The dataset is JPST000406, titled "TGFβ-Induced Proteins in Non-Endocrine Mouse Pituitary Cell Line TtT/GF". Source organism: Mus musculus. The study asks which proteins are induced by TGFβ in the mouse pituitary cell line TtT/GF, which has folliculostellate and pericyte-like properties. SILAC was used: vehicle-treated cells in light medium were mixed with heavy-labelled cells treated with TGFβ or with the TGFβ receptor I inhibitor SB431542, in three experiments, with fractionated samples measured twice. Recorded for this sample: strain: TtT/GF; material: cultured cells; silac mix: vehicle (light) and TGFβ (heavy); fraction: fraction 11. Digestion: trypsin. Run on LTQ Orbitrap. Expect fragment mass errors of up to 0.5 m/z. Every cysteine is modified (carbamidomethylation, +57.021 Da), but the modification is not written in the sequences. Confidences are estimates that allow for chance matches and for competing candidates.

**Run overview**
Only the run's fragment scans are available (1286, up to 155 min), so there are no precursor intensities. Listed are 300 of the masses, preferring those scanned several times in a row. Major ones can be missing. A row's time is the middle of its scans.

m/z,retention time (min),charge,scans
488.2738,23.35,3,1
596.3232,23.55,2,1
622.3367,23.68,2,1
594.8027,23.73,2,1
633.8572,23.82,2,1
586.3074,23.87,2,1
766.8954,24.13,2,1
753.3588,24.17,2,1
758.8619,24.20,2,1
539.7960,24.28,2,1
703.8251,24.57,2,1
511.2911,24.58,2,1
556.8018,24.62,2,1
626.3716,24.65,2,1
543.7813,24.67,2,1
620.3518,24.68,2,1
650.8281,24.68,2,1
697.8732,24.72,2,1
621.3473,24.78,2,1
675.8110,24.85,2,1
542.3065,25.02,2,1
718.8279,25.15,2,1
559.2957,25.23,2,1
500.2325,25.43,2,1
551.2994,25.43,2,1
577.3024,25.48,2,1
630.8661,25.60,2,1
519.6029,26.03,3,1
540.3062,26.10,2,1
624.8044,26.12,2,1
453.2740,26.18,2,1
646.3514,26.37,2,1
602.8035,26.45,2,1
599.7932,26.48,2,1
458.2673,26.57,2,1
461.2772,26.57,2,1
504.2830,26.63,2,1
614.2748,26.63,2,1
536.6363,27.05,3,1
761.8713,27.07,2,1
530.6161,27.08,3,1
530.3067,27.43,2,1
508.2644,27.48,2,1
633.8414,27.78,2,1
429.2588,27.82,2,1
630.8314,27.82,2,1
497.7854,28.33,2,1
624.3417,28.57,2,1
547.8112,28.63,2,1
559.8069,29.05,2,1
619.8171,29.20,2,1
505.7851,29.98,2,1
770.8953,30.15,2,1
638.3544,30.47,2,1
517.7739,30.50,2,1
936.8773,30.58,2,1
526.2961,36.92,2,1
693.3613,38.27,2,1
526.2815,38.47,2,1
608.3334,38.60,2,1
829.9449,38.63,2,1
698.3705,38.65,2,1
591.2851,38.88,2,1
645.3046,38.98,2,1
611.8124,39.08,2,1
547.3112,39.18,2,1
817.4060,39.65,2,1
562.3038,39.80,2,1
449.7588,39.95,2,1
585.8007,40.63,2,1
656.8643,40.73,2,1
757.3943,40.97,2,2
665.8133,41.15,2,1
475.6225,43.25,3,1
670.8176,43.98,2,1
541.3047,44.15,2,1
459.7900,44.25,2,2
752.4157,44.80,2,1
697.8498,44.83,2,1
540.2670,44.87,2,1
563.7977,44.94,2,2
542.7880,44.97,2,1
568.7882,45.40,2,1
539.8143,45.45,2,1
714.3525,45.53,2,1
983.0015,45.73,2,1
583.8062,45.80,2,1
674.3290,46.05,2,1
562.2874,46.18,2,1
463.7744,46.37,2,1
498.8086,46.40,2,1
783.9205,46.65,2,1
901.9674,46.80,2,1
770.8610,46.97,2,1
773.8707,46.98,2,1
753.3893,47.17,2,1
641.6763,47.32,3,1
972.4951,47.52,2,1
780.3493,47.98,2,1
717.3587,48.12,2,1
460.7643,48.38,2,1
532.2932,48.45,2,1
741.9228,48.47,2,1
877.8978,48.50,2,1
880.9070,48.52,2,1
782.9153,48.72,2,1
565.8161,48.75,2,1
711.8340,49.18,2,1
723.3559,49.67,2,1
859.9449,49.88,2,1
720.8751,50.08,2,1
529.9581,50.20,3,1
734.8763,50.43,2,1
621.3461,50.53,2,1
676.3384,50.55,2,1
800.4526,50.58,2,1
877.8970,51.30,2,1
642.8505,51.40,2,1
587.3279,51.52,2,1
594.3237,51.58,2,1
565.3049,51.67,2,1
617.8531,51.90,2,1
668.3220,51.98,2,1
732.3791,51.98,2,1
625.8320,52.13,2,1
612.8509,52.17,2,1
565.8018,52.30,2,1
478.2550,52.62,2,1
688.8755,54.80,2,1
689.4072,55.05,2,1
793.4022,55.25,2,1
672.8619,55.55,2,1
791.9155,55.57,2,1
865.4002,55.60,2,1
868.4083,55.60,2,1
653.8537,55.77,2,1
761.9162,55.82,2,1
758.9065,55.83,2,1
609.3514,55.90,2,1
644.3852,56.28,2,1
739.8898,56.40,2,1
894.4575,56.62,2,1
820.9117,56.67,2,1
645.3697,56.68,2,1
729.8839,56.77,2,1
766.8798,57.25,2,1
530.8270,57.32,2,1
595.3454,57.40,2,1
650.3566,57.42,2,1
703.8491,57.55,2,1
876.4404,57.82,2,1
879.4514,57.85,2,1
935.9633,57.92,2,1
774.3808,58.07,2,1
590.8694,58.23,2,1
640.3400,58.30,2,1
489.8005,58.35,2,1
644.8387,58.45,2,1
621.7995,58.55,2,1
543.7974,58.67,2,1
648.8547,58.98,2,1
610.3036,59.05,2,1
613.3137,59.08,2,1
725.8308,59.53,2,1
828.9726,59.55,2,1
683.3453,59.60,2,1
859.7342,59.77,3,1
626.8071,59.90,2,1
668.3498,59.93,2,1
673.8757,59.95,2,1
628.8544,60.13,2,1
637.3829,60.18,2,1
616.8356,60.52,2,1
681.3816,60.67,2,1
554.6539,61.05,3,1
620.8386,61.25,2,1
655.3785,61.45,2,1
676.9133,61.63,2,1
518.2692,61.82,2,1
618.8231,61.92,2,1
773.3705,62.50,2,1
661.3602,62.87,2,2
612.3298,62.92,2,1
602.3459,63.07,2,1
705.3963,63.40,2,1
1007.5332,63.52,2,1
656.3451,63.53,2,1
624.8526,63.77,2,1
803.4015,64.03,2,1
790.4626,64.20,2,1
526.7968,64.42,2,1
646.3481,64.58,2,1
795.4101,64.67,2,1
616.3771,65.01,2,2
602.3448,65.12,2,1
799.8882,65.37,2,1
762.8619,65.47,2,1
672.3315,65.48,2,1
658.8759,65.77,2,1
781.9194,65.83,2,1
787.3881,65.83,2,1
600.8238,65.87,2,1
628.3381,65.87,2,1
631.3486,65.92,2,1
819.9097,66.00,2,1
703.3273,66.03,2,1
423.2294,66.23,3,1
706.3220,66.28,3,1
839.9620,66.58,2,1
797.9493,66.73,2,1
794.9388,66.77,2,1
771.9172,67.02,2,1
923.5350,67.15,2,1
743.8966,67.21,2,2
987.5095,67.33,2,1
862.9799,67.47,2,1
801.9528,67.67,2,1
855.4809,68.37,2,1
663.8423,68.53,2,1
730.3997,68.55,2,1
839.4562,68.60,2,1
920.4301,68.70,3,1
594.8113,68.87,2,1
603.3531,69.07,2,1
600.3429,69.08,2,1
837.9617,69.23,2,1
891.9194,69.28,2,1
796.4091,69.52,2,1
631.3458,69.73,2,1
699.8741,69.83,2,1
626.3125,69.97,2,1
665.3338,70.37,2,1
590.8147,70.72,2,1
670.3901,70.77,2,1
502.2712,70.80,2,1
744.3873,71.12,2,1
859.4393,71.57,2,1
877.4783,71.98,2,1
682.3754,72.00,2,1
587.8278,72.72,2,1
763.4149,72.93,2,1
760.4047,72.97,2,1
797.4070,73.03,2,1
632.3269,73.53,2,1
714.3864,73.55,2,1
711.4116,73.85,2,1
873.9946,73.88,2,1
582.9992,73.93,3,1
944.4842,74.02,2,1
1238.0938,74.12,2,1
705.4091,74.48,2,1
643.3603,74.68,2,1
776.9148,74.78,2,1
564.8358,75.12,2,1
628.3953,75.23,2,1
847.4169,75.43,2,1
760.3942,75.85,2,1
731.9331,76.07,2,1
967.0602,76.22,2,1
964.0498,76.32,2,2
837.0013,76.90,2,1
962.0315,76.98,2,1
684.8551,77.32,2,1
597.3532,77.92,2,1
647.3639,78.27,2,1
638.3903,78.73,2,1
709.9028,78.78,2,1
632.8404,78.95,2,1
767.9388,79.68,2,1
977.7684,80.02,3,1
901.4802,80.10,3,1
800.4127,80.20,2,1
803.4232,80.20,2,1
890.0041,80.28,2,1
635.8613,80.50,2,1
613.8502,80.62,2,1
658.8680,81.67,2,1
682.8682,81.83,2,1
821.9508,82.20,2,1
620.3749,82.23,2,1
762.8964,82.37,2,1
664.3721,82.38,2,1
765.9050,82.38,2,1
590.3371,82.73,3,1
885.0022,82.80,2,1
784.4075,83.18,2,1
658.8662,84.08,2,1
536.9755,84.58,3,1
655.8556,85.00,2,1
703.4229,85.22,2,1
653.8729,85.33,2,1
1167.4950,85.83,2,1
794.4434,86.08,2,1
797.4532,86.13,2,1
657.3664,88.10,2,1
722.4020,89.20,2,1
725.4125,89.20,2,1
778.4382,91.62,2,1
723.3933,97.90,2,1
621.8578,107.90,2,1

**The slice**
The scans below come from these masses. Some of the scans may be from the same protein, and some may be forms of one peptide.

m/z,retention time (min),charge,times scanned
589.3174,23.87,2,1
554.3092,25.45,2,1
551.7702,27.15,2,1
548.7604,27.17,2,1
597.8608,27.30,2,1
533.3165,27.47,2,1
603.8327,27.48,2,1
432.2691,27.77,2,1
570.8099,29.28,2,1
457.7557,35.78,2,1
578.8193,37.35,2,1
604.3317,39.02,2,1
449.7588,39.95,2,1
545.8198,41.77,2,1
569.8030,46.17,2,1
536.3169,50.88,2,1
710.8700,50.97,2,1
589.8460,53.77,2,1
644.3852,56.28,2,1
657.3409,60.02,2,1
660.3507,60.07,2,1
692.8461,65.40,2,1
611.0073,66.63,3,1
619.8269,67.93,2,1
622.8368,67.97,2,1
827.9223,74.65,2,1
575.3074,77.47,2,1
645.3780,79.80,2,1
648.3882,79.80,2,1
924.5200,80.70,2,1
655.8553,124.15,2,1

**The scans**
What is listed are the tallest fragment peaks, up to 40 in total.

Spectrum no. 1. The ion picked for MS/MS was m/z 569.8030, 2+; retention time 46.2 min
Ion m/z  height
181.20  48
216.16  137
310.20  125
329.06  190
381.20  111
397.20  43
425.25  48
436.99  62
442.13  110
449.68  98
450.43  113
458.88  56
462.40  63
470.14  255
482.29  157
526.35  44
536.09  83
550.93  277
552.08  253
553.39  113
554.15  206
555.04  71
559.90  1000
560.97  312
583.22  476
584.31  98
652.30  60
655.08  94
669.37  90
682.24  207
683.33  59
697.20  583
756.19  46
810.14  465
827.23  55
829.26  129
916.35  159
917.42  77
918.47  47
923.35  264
Leading candidate: TNLLQVCER[Label:13C(6)]
Est. probability: 99%
What each peak is:
ion	m/z
y(1)	181.20
b(2)	216.16
y(2)	310.20
b(3)	329.06
b(4)-NH3	425.25
b(4)	442.13
y(7)^2	462.40
y(3)	470.14
b(6)-NH3	652.30
b(6)	669.37
y(5)	697.20
y(6)	810.14
b(7)	829.26
y(7)	923.35

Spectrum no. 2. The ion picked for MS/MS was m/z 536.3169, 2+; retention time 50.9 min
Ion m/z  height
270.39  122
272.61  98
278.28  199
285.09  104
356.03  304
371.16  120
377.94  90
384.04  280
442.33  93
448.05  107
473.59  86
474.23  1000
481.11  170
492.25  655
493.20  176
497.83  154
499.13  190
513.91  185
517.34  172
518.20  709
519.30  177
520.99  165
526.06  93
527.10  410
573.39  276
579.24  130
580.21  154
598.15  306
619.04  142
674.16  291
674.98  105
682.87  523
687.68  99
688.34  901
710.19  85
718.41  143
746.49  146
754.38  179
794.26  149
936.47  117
Leading candidate: VGGGIDVPVPR[Label:13C(6)]
Est. probability: 70%
Alternative assignments: another sequence or form 30%
What each peak is:
ion	m/z
y(2)	278.28
b(5)	384.04
y(4)	474.23
b(6)-H2O	481.11
b(6)	499.13
precursor-H2O^2	527.10
y(5)	573.39
b(7)-H2O	580.21
b(7)	598.15
y(6)	688.34
b(9)	794.26

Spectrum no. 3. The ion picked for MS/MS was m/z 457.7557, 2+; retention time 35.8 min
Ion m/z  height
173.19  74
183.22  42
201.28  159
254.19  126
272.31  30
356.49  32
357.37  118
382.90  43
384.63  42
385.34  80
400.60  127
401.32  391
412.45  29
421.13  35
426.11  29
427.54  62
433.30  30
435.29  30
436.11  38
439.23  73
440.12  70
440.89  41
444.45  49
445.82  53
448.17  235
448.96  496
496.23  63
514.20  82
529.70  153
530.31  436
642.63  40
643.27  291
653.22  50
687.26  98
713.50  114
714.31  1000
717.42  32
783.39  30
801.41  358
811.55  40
Leading candidate: ISALEGYR[Label:13C(6)]
Est. probability: 99%
What each peak is:
ion	m/z
a(2)	173.19
b(2)-H2O	183.22
b(2)	201.28
b(3)-H2O	254.19
b(3)	272.31
b(4)	385.34
y(3)	401.32
precursor-H2O^2	448.96
b(5)-H2O	496.23
b(5)	514.20
y(4)	530.31
y(5)	643.27
y(6)	714.31
y(7)-H2O	783.39
y(7)	801.41

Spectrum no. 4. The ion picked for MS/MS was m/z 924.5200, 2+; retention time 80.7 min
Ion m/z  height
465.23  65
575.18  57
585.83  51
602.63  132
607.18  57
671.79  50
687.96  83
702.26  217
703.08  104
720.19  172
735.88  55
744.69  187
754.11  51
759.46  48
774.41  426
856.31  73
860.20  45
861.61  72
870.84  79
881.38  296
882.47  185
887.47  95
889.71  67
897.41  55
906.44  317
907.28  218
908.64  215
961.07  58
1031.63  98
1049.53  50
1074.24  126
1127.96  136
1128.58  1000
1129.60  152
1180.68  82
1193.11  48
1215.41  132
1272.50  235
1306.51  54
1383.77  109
Leading candidate: LFVSEGSPGSLPVLAAAAR[Label:13C(6)]
Est. probability: 90%
What each peak is:
ion	m/z
y(5)	465.23
b(7)-H2O	702.26
b(7)-H2O isotope	703.08
b(7)	720.19
y(16)-H2O^2	735.88
y(16)^2	744.69
y(8)	774.41
b(9)-H2O	856.31
y(9)	887.47
y(11)	1031.63
b(11)	1074.24
y(12)	1128.58
y(12) isotope	1129.60
y(13)	1215.41
y(14)	1272.50
b(14) or y(15)-H2O	1383.77

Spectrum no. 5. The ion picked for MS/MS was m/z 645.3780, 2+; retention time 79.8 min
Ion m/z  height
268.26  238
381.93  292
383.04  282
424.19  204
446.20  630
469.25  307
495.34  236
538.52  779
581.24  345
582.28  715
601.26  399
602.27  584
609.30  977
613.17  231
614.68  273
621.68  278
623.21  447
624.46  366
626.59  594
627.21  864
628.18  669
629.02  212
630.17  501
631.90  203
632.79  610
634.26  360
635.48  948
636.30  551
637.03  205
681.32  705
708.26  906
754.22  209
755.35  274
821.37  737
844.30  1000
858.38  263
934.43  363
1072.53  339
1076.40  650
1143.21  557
Leading candidate: GAVGALLVYDIAK
Est. probability: 99%
What each peak is:
ion	m/z
y(4)	446.20
b(6)	469.25
y(11)^2	581.24
b(7)	582.28
y(5)	609.30
precursor-NH3^2	637.03
b(8)	681.32
y(6)	708.26
y(7)	821.37
b(9)	844.30
y(8)	934.43
b(11)	1072.53

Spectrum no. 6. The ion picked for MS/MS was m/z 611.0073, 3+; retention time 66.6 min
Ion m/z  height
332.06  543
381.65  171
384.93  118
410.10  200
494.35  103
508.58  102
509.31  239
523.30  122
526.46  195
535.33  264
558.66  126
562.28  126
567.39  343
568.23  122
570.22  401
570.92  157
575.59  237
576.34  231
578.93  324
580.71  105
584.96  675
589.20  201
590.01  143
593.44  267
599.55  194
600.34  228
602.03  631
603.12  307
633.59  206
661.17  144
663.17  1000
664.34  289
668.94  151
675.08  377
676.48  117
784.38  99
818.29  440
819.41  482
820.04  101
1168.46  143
Leading candidate: no reliable match

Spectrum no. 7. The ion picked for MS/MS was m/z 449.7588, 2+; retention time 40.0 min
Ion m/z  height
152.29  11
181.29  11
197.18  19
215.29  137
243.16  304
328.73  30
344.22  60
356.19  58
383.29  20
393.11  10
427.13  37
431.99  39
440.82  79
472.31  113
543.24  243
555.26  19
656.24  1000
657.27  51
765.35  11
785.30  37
Leading candidate: LELAQYR[Label:13C(6)]
Est. probability: 99%
What each peak is:
ion	m/z
a(2)	215.29
b(2)	243.16
y(5)^2	328.73
y(2)	344.22
b(3)	356.19
b(4)	427.13
precursor-H2O^2	440.82
y(3)	472.31
y(4)	543.24
b(5)	555.26
y(5)	656.24
y(5) isotope	657.27
y(6)	785.30

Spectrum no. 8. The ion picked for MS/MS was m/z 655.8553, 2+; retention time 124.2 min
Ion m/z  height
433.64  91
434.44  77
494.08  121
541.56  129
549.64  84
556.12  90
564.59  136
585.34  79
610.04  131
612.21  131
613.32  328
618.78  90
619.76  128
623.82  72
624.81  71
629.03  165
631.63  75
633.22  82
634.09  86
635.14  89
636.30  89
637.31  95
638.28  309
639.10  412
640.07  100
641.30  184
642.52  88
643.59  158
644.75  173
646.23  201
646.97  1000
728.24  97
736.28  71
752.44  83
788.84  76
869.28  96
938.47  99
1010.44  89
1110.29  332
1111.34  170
Leading candidate: unidentified

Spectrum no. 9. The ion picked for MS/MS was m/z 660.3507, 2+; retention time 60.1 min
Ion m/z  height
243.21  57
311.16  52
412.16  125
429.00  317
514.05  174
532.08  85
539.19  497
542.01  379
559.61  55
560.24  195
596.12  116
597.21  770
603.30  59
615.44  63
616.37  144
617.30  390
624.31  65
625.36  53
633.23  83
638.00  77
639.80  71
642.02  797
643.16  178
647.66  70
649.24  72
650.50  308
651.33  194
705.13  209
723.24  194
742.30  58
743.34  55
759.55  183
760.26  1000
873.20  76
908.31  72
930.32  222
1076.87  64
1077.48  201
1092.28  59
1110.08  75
Leading candidate: EIFGLYGQTTGK[Label:13C(6)]
Est. probability: 99%
What each peak is:
ion	m/z
y(3)	311.16
y(4)	412.16
b(4)-H2O	429.00
a(5)	532.08
y(10)^2	539.19
b(5)	560.24
y(11)^2	596.12
y(6)	597.21
b(6)-H2O	705.13
b(6)	723.24
y(7)-H2O	742.30
y(7)	760.26
b(8)	908.31
y(9)	930.32
y(10)	1077.48
b(10)-H2O	1092.28

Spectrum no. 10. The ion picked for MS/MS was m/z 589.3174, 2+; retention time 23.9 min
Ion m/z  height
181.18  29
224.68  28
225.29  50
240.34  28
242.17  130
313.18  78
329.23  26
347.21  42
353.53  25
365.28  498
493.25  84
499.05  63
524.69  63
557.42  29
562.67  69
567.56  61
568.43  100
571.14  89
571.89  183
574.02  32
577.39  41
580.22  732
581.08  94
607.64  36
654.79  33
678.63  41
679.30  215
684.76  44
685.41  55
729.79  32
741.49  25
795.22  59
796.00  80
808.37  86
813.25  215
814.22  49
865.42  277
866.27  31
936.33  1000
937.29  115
Leading candidate: IQAGEVSQPSR[Label:13C(6)]
Est. probability: 99%
What each peak is:
ion	m/z
y(1)	181.18
b(2)	242.17
b(3)	313.18
y(3)-H2O	347.21
y(3)	365.28
y(4)	493.25
b(5)	499.05
y(6)	679.30
b(7)	685.41
b(8)-H2O	795.22
y(7)	808.37
b(8)	813.25
b(8) isotope	814.22
y(8)	865.42
y(8) isotope	866.27
y(9)	936.33
y(9) isotope	937.29

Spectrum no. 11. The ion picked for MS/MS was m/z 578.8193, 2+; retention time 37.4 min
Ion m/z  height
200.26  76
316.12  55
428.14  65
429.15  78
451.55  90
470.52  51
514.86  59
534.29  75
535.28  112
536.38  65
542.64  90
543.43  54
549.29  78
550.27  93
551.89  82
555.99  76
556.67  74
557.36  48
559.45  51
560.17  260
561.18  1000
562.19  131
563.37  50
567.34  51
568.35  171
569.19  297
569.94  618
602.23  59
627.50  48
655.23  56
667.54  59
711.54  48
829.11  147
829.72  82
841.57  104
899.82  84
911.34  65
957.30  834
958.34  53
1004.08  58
Leading candidate: AQGASDVVLYK[Label:13C(6)]
Est. probability: 99%
What each peak is:
ion	m/z
b(2)	200.26
y(2)	316.12
y(3)	429.15
precursor-H2O^2	569.94
y(5)	627.50
y(7)	829.72
b(9)	841.57
y(9)	957.30
y(9) isotope	958.34

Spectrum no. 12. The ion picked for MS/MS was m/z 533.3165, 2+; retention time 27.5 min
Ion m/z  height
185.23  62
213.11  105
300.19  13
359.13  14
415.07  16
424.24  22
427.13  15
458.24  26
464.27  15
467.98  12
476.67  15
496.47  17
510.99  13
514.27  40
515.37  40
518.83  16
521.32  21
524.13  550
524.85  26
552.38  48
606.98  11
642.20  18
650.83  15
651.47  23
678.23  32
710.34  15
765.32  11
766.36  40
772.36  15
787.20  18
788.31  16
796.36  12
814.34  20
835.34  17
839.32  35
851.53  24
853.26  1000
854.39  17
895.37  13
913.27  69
Leading candidate: LVSDVQTAVK[Label:13C(6)]
Est. probability: 99%
What each peak is:
ion	m/z
a(2)	185.23
b(2)	213.11
y(4)	424.24
b(5)	514.27
precursor-H2O^2	524.13
y(5)	552.38
y(6)	651.47
y(7)	766.36
b(8)	814.34
y(8)	853.26
y(8) isotope	854.39
b(9)	913.27

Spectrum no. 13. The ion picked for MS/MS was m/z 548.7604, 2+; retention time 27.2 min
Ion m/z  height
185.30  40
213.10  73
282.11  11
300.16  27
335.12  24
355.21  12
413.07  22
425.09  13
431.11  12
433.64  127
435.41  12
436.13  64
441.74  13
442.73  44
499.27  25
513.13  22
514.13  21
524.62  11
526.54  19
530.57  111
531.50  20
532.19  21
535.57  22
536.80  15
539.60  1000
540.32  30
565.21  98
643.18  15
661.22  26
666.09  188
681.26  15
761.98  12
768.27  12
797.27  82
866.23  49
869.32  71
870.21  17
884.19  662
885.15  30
Leading candidate: VLSMTETCR
Est. probability: 99%
What each peak is:
ion	m/z
b(2)	213.10
b(3)-H2O	282.11
b(3)	300.16
y(2)	335.12
b(4)-H2O	413.07
y(7)-H2O^2	433.64
y(3)	436.13
y(7)^2	442.73
y(8)^2	499.27
b(5)	532.19
precursor-H2O^2	539.60
y(4)	565.21
b(6)	661.22
y(5)	666.09
y(6)	797.27
y(7)-H2O	866.23
y(7)	884.19
y(7) isotope	885.15

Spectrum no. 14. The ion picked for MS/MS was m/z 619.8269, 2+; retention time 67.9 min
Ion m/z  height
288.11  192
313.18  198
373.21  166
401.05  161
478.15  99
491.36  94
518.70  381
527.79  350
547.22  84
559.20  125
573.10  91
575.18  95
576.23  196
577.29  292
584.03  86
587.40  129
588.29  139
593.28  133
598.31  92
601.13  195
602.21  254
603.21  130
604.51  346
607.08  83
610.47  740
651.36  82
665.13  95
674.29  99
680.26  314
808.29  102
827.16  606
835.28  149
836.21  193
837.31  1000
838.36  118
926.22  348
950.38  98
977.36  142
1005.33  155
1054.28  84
Leading candidate: LAQVFSDMISK
Est. probability: 99%
What each peak is:
ion	m/z
b(3)	313.18
y(4)	478.15
y(9)^2	527.79
b(5)	559.20
y(5)-H2O	575.18
y(5)-NH3	576.23
y(5)	593.28
precursor-H2O^2	610.47
y(6)	680.26
y(7)	827.16
y(8)	926.22
b(9)	1005.33
y(9)	1054.28

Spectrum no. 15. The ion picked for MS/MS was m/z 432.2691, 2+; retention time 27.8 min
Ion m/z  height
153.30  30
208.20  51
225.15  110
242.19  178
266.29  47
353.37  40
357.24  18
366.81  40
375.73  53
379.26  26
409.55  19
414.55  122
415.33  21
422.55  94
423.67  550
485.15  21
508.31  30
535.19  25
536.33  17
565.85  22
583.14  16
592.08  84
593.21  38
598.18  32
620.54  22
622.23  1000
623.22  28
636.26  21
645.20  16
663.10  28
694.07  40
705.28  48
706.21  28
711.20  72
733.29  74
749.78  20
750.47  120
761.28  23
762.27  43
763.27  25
Leading candidate: LQNEILK[Label:13C(6)]
Est. probability: 99%
What each peak is:
ion	m/z
y(1)	153.30
b(2)-NH3	225.15
b(2)	242.19
y(2)	266.29
y(6)^2	375.73
y(3)	379.26
precursor-H2O^2	423.67
b(4)	485.15
y(4)	508.31
b(5)	598.18
y(5)	622.23
y(5) isotope	623.22
b(6)	711.20
y(6)	750.47

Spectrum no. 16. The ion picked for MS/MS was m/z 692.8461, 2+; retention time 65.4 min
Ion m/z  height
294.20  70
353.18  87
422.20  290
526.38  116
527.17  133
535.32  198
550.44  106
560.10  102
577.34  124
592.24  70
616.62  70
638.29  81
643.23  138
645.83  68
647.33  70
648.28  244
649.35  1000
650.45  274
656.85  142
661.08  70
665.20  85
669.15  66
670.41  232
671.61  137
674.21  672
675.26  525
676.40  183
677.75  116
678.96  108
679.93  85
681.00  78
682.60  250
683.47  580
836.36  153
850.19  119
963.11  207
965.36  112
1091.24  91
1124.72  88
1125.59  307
Leading candidate: VCCEGMLIQLR[Label:13C(6)]
Est. probability: 99%
What each peak is:
ion	m/z
y(2)	294.20
y(3)	422.20
y(4)	535.32
y(10)^2	643.23
y(5)	648.28
precursor-H2O^2	683.47
y(7)	836.36
b(7)	850.19
b(8)	963.11
y(8)	965.36
b(9)	1091.24
y(9)	1125.59

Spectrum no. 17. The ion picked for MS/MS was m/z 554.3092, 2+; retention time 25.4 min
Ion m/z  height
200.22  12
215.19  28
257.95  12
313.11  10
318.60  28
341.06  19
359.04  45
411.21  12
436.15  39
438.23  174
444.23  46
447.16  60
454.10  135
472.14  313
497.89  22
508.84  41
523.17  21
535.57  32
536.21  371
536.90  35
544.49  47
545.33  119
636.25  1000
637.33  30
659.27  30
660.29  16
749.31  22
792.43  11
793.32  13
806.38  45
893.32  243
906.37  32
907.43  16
Leading candidate: ITSGIPQTER[Label:13C(6)]
Est. probability: 99%
What each peak is:
ion	m/z
b(2)	215.19
y(5)^2	318.60
b(4)-H2O	341.06
b(4)	359.04
y(3)	411.21
y(8)-H2O^2	438.23
a(5)	444.23
y(8)^2	447.16
b(5)-H2O	454.10
b(5)	472.14
y(9)^2	497.89
precursor-H2O^2	545.33
y(5)	636.25
y(5) isotope	637.33
y(6)	749.31
y(7)	806.38
y(8)	893.32

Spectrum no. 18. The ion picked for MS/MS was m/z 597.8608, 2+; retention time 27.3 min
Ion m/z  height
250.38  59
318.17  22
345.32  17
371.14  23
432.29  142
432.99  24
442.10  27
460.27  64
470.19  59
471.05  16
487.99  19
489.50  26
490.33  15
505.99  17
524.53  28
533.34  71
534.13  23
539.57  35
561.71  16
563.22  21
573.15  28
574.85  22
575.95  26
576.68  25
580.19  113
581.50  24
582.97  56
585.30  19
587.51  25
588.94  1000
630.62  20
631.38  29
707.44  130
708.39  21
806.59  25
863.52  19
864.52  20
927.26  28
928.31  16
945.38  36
Leading candidate: ESDGVLK[Label:13C(6)]PLPK[Label:13C(6)]
Est. probability: 99%
What each peak is:
ion	m/z
b(4)-H2O	371.14
y(8)^2	432.29
y(4)	460.27
b(5)-H2O	470.19
b(5)-H2O isotope	471.05
y(10)^2	533.34
precursor-H2O^2	588.94
y(6)	707.44
y(6) isotope	708.39
y(7)	806.59
b(9)	945.38

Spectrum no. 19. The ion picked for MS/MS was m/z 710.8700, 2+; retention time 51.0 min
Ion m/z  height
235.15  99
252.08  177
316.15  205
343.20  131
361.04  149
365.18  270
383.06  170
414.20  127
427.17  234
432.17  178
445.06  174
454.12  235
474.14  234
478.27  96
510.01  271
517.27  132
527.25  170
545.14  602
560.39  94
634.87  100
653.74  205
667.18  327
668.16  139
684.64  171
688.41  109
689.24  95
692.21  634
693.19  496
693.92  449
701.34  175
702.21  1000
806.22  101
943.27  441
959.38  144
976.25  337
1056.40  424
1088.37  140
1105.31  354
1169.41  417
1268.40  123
Leading candidate: NHLLHVFDEYK[Label:13C(6)]
Est. probability: 99%
What each peak is:
ion	m/z
b(2)	252.08
y(2)	316.15
b(3)	365.18
y(3)-H2O	427.17
y(3)	445.06
b(4)	478.27
b(10)^2	634.87
y(10)^2	653.74
y(6)	806.22
y(7)	943.27
b(8)-NH3	959.38
b(8)	976.25
y(8)	1056.40
b(9)-NH3	1088.37
b(9)	1105.31
y(9)	1169.41
b(10)	1268.40

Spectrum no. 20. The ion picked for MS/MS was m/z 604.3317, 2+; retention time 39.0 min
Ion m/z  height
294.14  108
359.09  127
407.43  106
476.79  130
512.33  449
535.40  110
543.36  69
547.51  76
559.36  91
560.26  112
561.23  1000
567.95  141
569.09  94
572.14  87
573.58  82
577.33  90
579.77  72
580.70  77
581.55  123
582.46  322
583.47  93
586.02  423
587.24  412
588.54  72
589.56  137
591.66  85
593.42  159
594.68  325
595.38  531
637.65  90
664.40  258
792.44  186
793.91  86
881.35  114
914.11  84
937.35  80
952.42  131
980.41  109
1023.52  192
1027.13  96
Leading candidate: IAACQEQILR[Label:13C(6)]
Est. probability: 99%
What each peak is:
ion	m/z
y(2)	294.14
y(3)	407.43
y(7)^2	476.79
y(8)^2	512.33
y(4)	535.40
precursor-H2O^2	595.38
y(5)	664.40
y(6)	792.44
y(7)	952.42
y(8)	1023.52

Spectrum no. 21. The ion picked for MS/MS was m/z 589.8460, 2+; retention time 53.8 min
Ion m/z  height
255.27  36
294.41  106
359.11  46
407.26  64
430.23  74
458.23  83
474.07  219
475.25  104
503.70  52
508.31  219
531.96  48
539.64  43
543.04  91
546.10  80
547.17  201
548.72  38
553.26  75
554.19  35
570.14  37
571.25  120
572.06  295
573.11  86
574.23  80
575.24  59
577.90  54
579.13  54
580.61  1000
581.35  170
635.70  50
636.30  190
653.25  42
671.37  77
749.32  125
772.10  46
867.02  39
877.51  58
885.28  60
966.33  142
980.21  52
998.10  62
Leading candidate: ATEQLQTILR[Label:13C(6)]
Est. probability: 99%
What each peak is:
ion	m/z
y(2)	294.41
y(3)	407.26
b(4)	430.23
y(4)	508.31
b(5)	543.04
precursor-H2O^2	580.61
y(5)	636.30
b(6)-H2O	653.25
b(6)	671.37
y(6)	749.32
y(7)	877.51
b(8)	885.28

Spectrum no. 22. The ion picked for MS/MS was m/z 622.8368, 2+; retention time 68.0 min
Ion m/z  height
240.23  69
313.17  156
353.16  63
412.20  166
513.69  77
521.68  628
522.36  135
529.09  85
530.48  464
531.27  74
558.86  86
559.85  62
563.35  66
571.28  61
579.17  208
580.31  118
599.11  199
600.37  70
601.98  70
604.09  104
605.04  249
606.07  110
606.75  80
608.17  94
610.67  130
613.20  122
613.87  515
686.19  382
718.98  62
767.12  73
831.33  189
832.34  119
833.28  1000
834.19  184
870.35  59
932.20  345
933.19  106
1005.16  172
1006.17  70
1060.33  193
Compared with scan 14, the neutral mass is about 6.02 Da heavier. Recurring here: that scan's b(3) and b(9). Shifted by that mass: that scan's y(5) to 599.11, y(6) to 686.19, y(7) to 833.28, y(8) to 932.20, y(9) to 1060.33.
Leading candidate: LAQVFSDMISK[Label:13C(6)]
Est. probability: 99%
What each peak is:
ion	m/z
y(2)	240.23
b(3)	313.17
y(3)	353.16
b(4)	412.20
y(9)-H2O^2	521.68
y(9)^2	530.48
y(5)	599.11
precursor-H2O^2	613.87
y(6)	686.19
y(7)	833.28
y(7) isotope	834.19
y(8)	932.20
y(8) isotope	933.19
b(9)	1005.16
b(9) isotope	1006.17
y(9)	1060.33

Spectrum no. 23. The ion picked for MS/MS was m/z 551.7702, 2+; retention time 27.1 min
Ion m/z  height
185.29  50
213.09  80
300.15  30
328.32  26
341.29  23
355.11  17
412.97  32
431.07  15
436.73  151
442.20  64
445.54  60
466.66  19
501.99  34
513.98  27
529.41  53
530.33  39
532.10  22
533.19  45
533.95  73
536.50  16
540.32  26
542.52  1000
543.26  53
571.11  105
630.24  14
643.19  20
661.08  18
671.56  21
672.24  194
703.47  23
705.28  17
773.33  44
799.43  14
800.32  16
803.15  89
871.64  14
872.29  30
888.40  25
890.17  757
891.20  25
Compared with scan 13, this peptide measures about 6.02 Da heavier. Recurring here: scan 13's b(2), b(3) and b(5). Shifted by that mass: that scan's y(3) to 442.20, y(4) to 571.11, y(5) to 672.24, y(6) to 803.15, y(7) to 890.17.
Leading candidate: VLSMTETCR[Label:13C(6)]
Est. probability: 99%
What each peak is:
ion	m/z
b(2)	213.09
b(3)	300.15
y(7)-H2O^2	436.73
y(3)	442.20
y(7)^2	445.54
b(5)	532.10
precursor-H2O^2	542.52
y(4)	571.11
b(6)-H2O	643.19
y(5)	672.24
y(6)	803.15
y(7)-H2O	872.29
y(7)	890.17
y(7) isotope	891.20

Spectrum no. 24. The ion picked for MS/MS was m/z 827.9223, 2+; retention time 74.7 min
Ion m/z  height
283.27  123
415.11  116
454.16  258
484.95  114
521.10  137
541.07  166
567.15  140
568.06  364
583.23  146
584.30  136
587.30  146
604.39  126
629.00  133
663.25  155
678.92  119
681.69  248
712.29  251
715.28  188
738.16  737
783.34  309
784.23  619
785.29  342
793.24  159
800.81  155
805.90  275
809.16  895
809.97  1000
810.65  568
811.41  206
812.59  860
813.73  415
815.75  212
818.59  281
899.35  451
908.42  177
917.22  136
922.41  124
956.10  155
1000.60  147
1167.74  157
Leading candidate: SVMDATQIAGLNCLR[Label:13C(6)]
Est. probability: 99%
What each peak is:
ion	m/z
b(4)-H2O	415.11
y(3)	454.16
y(4)	568.06
y(5)-H2O	663.25
y(6)	738.16
y(14)^2	784.23
y(7)	809.16
precursor-H2O^2	818.59
b(9)-H2O	899.35
b(9)	917.22
y(8)	922.41

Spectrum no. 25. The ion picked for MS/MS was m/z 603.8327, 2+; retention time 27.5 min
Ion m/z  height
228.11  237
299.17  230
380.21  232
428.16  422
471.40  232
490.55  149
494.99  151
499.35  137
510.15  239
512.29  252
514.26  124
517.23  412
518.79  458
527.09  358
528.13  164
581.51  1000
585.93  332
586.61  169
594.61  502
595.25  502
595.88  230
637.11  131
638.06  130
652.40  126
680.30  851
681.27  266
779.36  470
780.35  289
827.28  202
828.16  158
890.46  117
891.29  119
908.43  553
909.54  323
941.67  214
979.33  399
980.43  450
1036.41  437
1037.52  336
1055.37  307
Leading candidate: NLAEYVK[Label:13C(6)]DSR[Label:13C(6)]
Est. probability: 85%
Alternative assignments: NLAEVYK[Label:13C(6)]DSR[Label:13C(6)] 10%
The peaks leave doubt about the order of one residue pair.
What each peak is under the best match:
ion	m/z
b(2)	228.11
b(3)	299.17
b(4)	428.16
y(8)^2	490.55
y(4)	517.23
precursor-H2O^2	594.61
y(6)	779.36
y(6) isotope	780.35
y(7)-H2O	890.46
y(7)	908.43
y(7) isotope	909.54
y(8)	979.33

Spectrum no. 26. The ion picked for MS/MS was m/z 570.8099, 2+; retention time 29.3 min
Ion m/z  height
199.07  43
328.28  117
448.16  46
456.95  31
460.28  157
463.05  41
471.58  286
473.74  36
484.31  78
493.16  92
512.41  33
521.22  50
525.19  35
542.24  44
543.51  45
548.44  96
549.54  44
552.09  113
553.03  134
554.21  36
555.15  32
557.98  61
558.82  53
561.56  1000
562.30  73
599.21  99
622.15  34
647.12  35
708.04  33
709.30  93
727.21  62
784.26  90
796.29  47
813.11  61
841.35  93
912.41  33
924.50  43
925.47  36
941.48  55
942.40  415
Leading candidate: VVTNQDGVFR[Label:13C(6)]
Est. probability: 99%
What each peak is:
ion	m/z
b(2)	199.07
y(2)	328.28
y(8)^2	471.58
y(4)	484.31
y(9)^2	521.22
b(5)-NH3	525.19
b(5)	542.24
precursor-H2O^2	561.56
y(5)	599.21
y(6)-H2O	709.30
y(6)	727.21
b(8)-NH3	796.29
y(7)	841.35
y(8)-H2O	924.50
y(8)	942.40

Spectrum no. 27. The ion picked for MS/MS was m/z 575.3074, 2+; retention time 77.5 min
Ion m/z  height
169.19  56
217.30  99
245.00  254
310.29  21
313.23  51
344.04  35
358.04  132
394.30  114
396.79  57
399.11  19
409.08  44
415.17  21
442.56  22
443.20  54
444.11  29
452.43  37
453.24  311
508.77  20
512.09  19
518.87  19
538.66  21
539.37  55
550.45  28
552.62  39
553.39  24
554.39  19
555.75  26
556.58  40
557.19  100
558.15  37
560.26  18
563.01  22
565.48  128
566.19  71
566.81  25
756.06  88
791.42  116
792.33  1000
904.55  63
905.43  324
Leading candidate: IMLPWDPSGK[Label:13C(6)]
Est. probability: 99%
What each peak is:
ion	m/z
a(2)	217.30
b(2)	245.00
b(3)	358.04
y(4)	394.30
y(7)^2	396.79
y(8)^2	453.24
precursor-H2O^2	566.19
b(6)	756.06
y(7)	792.33
y(8)	905.43

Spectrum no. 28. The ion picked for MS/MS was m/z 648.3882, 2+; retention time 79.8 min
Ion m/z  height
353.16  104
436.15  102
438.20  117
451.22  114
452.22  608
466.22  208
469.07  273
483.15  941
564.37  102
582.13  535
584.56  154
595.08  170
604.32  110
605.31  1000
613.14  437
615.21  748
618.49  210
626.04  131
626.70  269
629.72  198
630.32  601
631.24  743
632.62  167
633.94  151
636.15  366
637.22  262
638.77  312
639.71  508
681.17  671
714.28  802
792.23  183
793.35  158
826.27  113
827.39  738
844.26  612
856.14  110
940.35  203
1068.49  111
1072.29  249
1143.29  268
Against scan 5, the neutral mass is about 6.02 Da heavier. Recurring here: that scan's b(6), b(7), b(8), b(9) and b(11). Moved by the same mass: scan 5's y(4) to 452.22, y(5) to 615.21, y(6) to 714.28, y(7) to 827.39, y(8) to 940.35.
Leading candidate: GAVGALLVYDIAK[Label:13C(6)]
Est. probability: 99%
What each peak is:
ion	m/z
y(4)	452.22
b(6)	469.07
b(7)	582.13
y(5)	615.21
b(8)	681.17
y(6)	714.28
b(9)-H2O	826.27
y(7)	827.39
b(9)	844.26
y(8)	940.35
y(10)	1068.49
b(11)	1072.29
b(12)	1143.29

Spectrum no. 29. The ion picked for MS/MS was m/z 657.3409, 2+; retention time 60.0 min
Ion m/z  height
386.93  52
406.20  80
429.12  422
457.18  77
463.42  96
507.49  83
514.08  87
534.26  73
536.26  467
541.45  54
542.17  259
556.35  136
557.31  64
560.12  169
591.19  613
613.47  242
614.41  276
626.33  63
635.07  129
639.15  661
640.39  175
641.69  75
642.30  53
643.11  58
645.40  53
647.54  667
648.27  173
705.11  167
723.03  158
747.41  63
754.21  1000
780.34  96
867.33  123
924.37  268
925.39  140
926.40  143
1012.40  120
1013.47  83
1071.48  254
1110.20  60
Compared with scan 9, the neutral mass is about 6.02 Da lighter. The peaks in common include that scan's b(5). Shifted by that mass: scan 9's y(4) to 406.20, y(6) to 591.19, y(7) to 754.21, y(9) to 924.37, y(10) to 1071.48.
Leading candidate: EIFGLYGQTTGK
Est. probability: 99%
What each peak is:
ion	m/z
y(4)	406.20
b(4)-H2O	429.12
y(5)	534.26
y(10)^2	536.26
b(5)-H2O	542.17
b(5)	560.12
y(6)	591.19
precursor-H2O^2	648.27
y(7)	754.21
b(7)	780.34
y(8)	867.33
y(9)	924.37
y(9) isotope	925.39
y(10)	1071.48

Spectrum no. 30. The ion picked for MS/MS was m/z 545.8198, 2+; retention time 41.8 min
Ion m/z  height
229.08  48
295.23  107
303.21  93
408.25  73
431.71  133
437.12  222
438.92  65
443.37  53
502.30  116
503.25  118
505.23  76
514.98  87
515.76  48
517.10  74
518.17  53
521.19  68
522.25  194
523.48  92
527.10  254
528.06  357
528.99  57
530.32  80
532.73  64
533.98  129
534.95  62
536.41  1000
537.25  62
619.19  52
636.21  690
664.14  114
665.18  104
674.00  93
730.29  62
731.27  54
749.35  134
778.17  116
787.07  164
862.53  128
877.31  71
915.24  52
Leading candidate: EVLINNINR[Label:13C(6)]
Est. probability: 99%
What each peak is:
ion	m/z
b(2)	229.08
y(2)	295.23
y(3)	408.25
y(7)^2	431.71
y(4)-NH3	505.23
y(4)	522.25
precursor-H2O^2	536.41
y(5)	636.21
y(6)	749.35
y(7)	862.53

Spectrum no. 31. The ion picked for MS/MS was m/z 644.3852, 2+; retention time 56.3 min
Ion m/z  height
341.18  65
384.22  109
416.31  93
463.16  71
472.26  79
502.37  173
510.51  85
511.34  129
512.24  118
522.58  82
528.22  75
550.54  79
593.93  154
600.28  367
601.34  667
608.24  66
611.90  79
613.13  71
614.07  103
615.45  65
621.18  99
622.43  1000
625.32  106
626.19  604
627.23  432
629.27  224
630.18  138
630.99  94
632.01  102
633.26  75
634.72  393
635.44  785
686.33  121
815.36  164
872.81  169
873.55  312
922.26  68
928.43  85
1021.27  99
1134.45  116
Leading candidate: unassigned

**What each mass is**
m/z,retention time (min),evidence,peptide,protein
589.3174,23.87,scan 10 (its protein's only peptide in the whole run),IQAGEVSQPSR[Label:13C(6)],Pym1 (rests on one peptide)
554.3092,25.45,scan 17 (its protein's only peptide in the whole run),ITSGIPQTER[Label:13C(6)],Sarnp (rests on one peptide)
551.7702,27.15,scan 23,VLSMTETCR[Label:13C(6)],Psmd1
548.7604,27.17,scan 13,VLSMTETCR,Psmd1
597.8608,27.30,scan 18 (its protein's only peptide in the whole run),ESDGVLK[Label:13C(6)]PLPK[Label:13C(6)],Aars1 (rests on one peptide)
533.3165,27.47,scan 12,LVSDVQTAVK[Label:13C(6)],Psap
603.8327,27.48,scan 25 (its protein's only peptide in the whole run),NLAEYVK[Label:13C(6)]DSR[Label:13C(6)],Nxf1 (rests on one peptide)
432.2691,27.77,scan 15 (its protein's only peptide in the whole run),LQNEILK[Label:13C(6)],Ckap4 (rests on one peptide)
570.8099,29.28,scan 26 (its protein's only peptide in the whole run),VVTNQDGVFR[Label:13C(6)],Sacm1l (rests on one peptide)
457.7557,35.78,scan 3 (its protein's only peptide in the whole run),ISALEGYR[Label:13C(6)],Nars1 (rests on one peptide)
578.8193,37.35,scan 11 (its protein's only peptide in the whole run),AQGASDVVLYK[Label:13C(6)],Farsb (rests on one peptide)
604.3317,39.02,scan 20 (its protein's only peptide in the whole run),IAACQEQILR[Label:13C(6)],Pdcd2l (rests on one peptide)
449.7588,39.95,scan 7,LELAQYR[Label:13C(6)],Atp5f1a
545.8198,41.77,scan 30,EVLINNINR[Label:13C(6)],Eif2s1
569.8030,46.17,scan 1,TNLLQVCER[Label:13C(6)],Vcl
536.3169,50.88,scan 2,VGGGIDVPVPR[Label:13C(6)] (uncertain),"Khsrp, if the peptide is right"
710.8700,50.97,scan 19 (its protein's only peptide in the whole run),NHLLHVFDEYK[Label:13C(6)],Anxa4 (rests on one peptide)
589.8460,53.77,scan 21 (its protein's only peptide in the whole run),ATEQLQTILR[Label:13C(6)],Ipo4 (rests on one peptide)
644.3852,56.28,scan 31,unassigned,-
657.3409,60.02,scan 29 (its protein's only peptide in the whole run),EIFGLYGQTTGK,Sar1a (rests on one peptide)
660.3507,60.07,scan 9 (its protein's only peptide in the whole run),EIFGLYGQTTGK[Label:13C(6)],Sar1a (rests on one peptide)
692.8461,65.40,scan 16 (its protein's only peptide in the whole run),VCCEGMLIQLR[Label:13C(6)],Ccdc47 (rests on one peptide)
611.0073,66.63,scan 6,unassigned,-
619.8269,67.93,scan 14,LAQVFSDMISK,Tfrc
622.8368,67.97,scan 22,LAQVFSDMISK[Label:13C(6)],Tfrc
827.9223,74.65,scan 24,SVMDATQIAGLNCLR[Label:13C(6)],Hspa4
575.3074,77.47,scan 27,IMLPWDPSGK[Label:13C(6)],Rps3
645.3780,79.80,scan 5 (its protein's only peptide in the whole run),GAVGALLVYDIAK,Rab11b (or a close relative) (rests on one peptide)
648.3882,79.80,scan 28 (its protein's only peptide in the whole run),GAVGALLVYDIAK[Label:13C(6)],Rab11b (or a close relative) (rests on one peptide)
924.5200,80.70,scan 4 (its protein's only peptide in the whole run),LFVSEGSPGSLPVLAAAAR[Label:13C(6)],Mars1 (rests on one peptide)
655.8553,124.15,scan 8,unassigned,-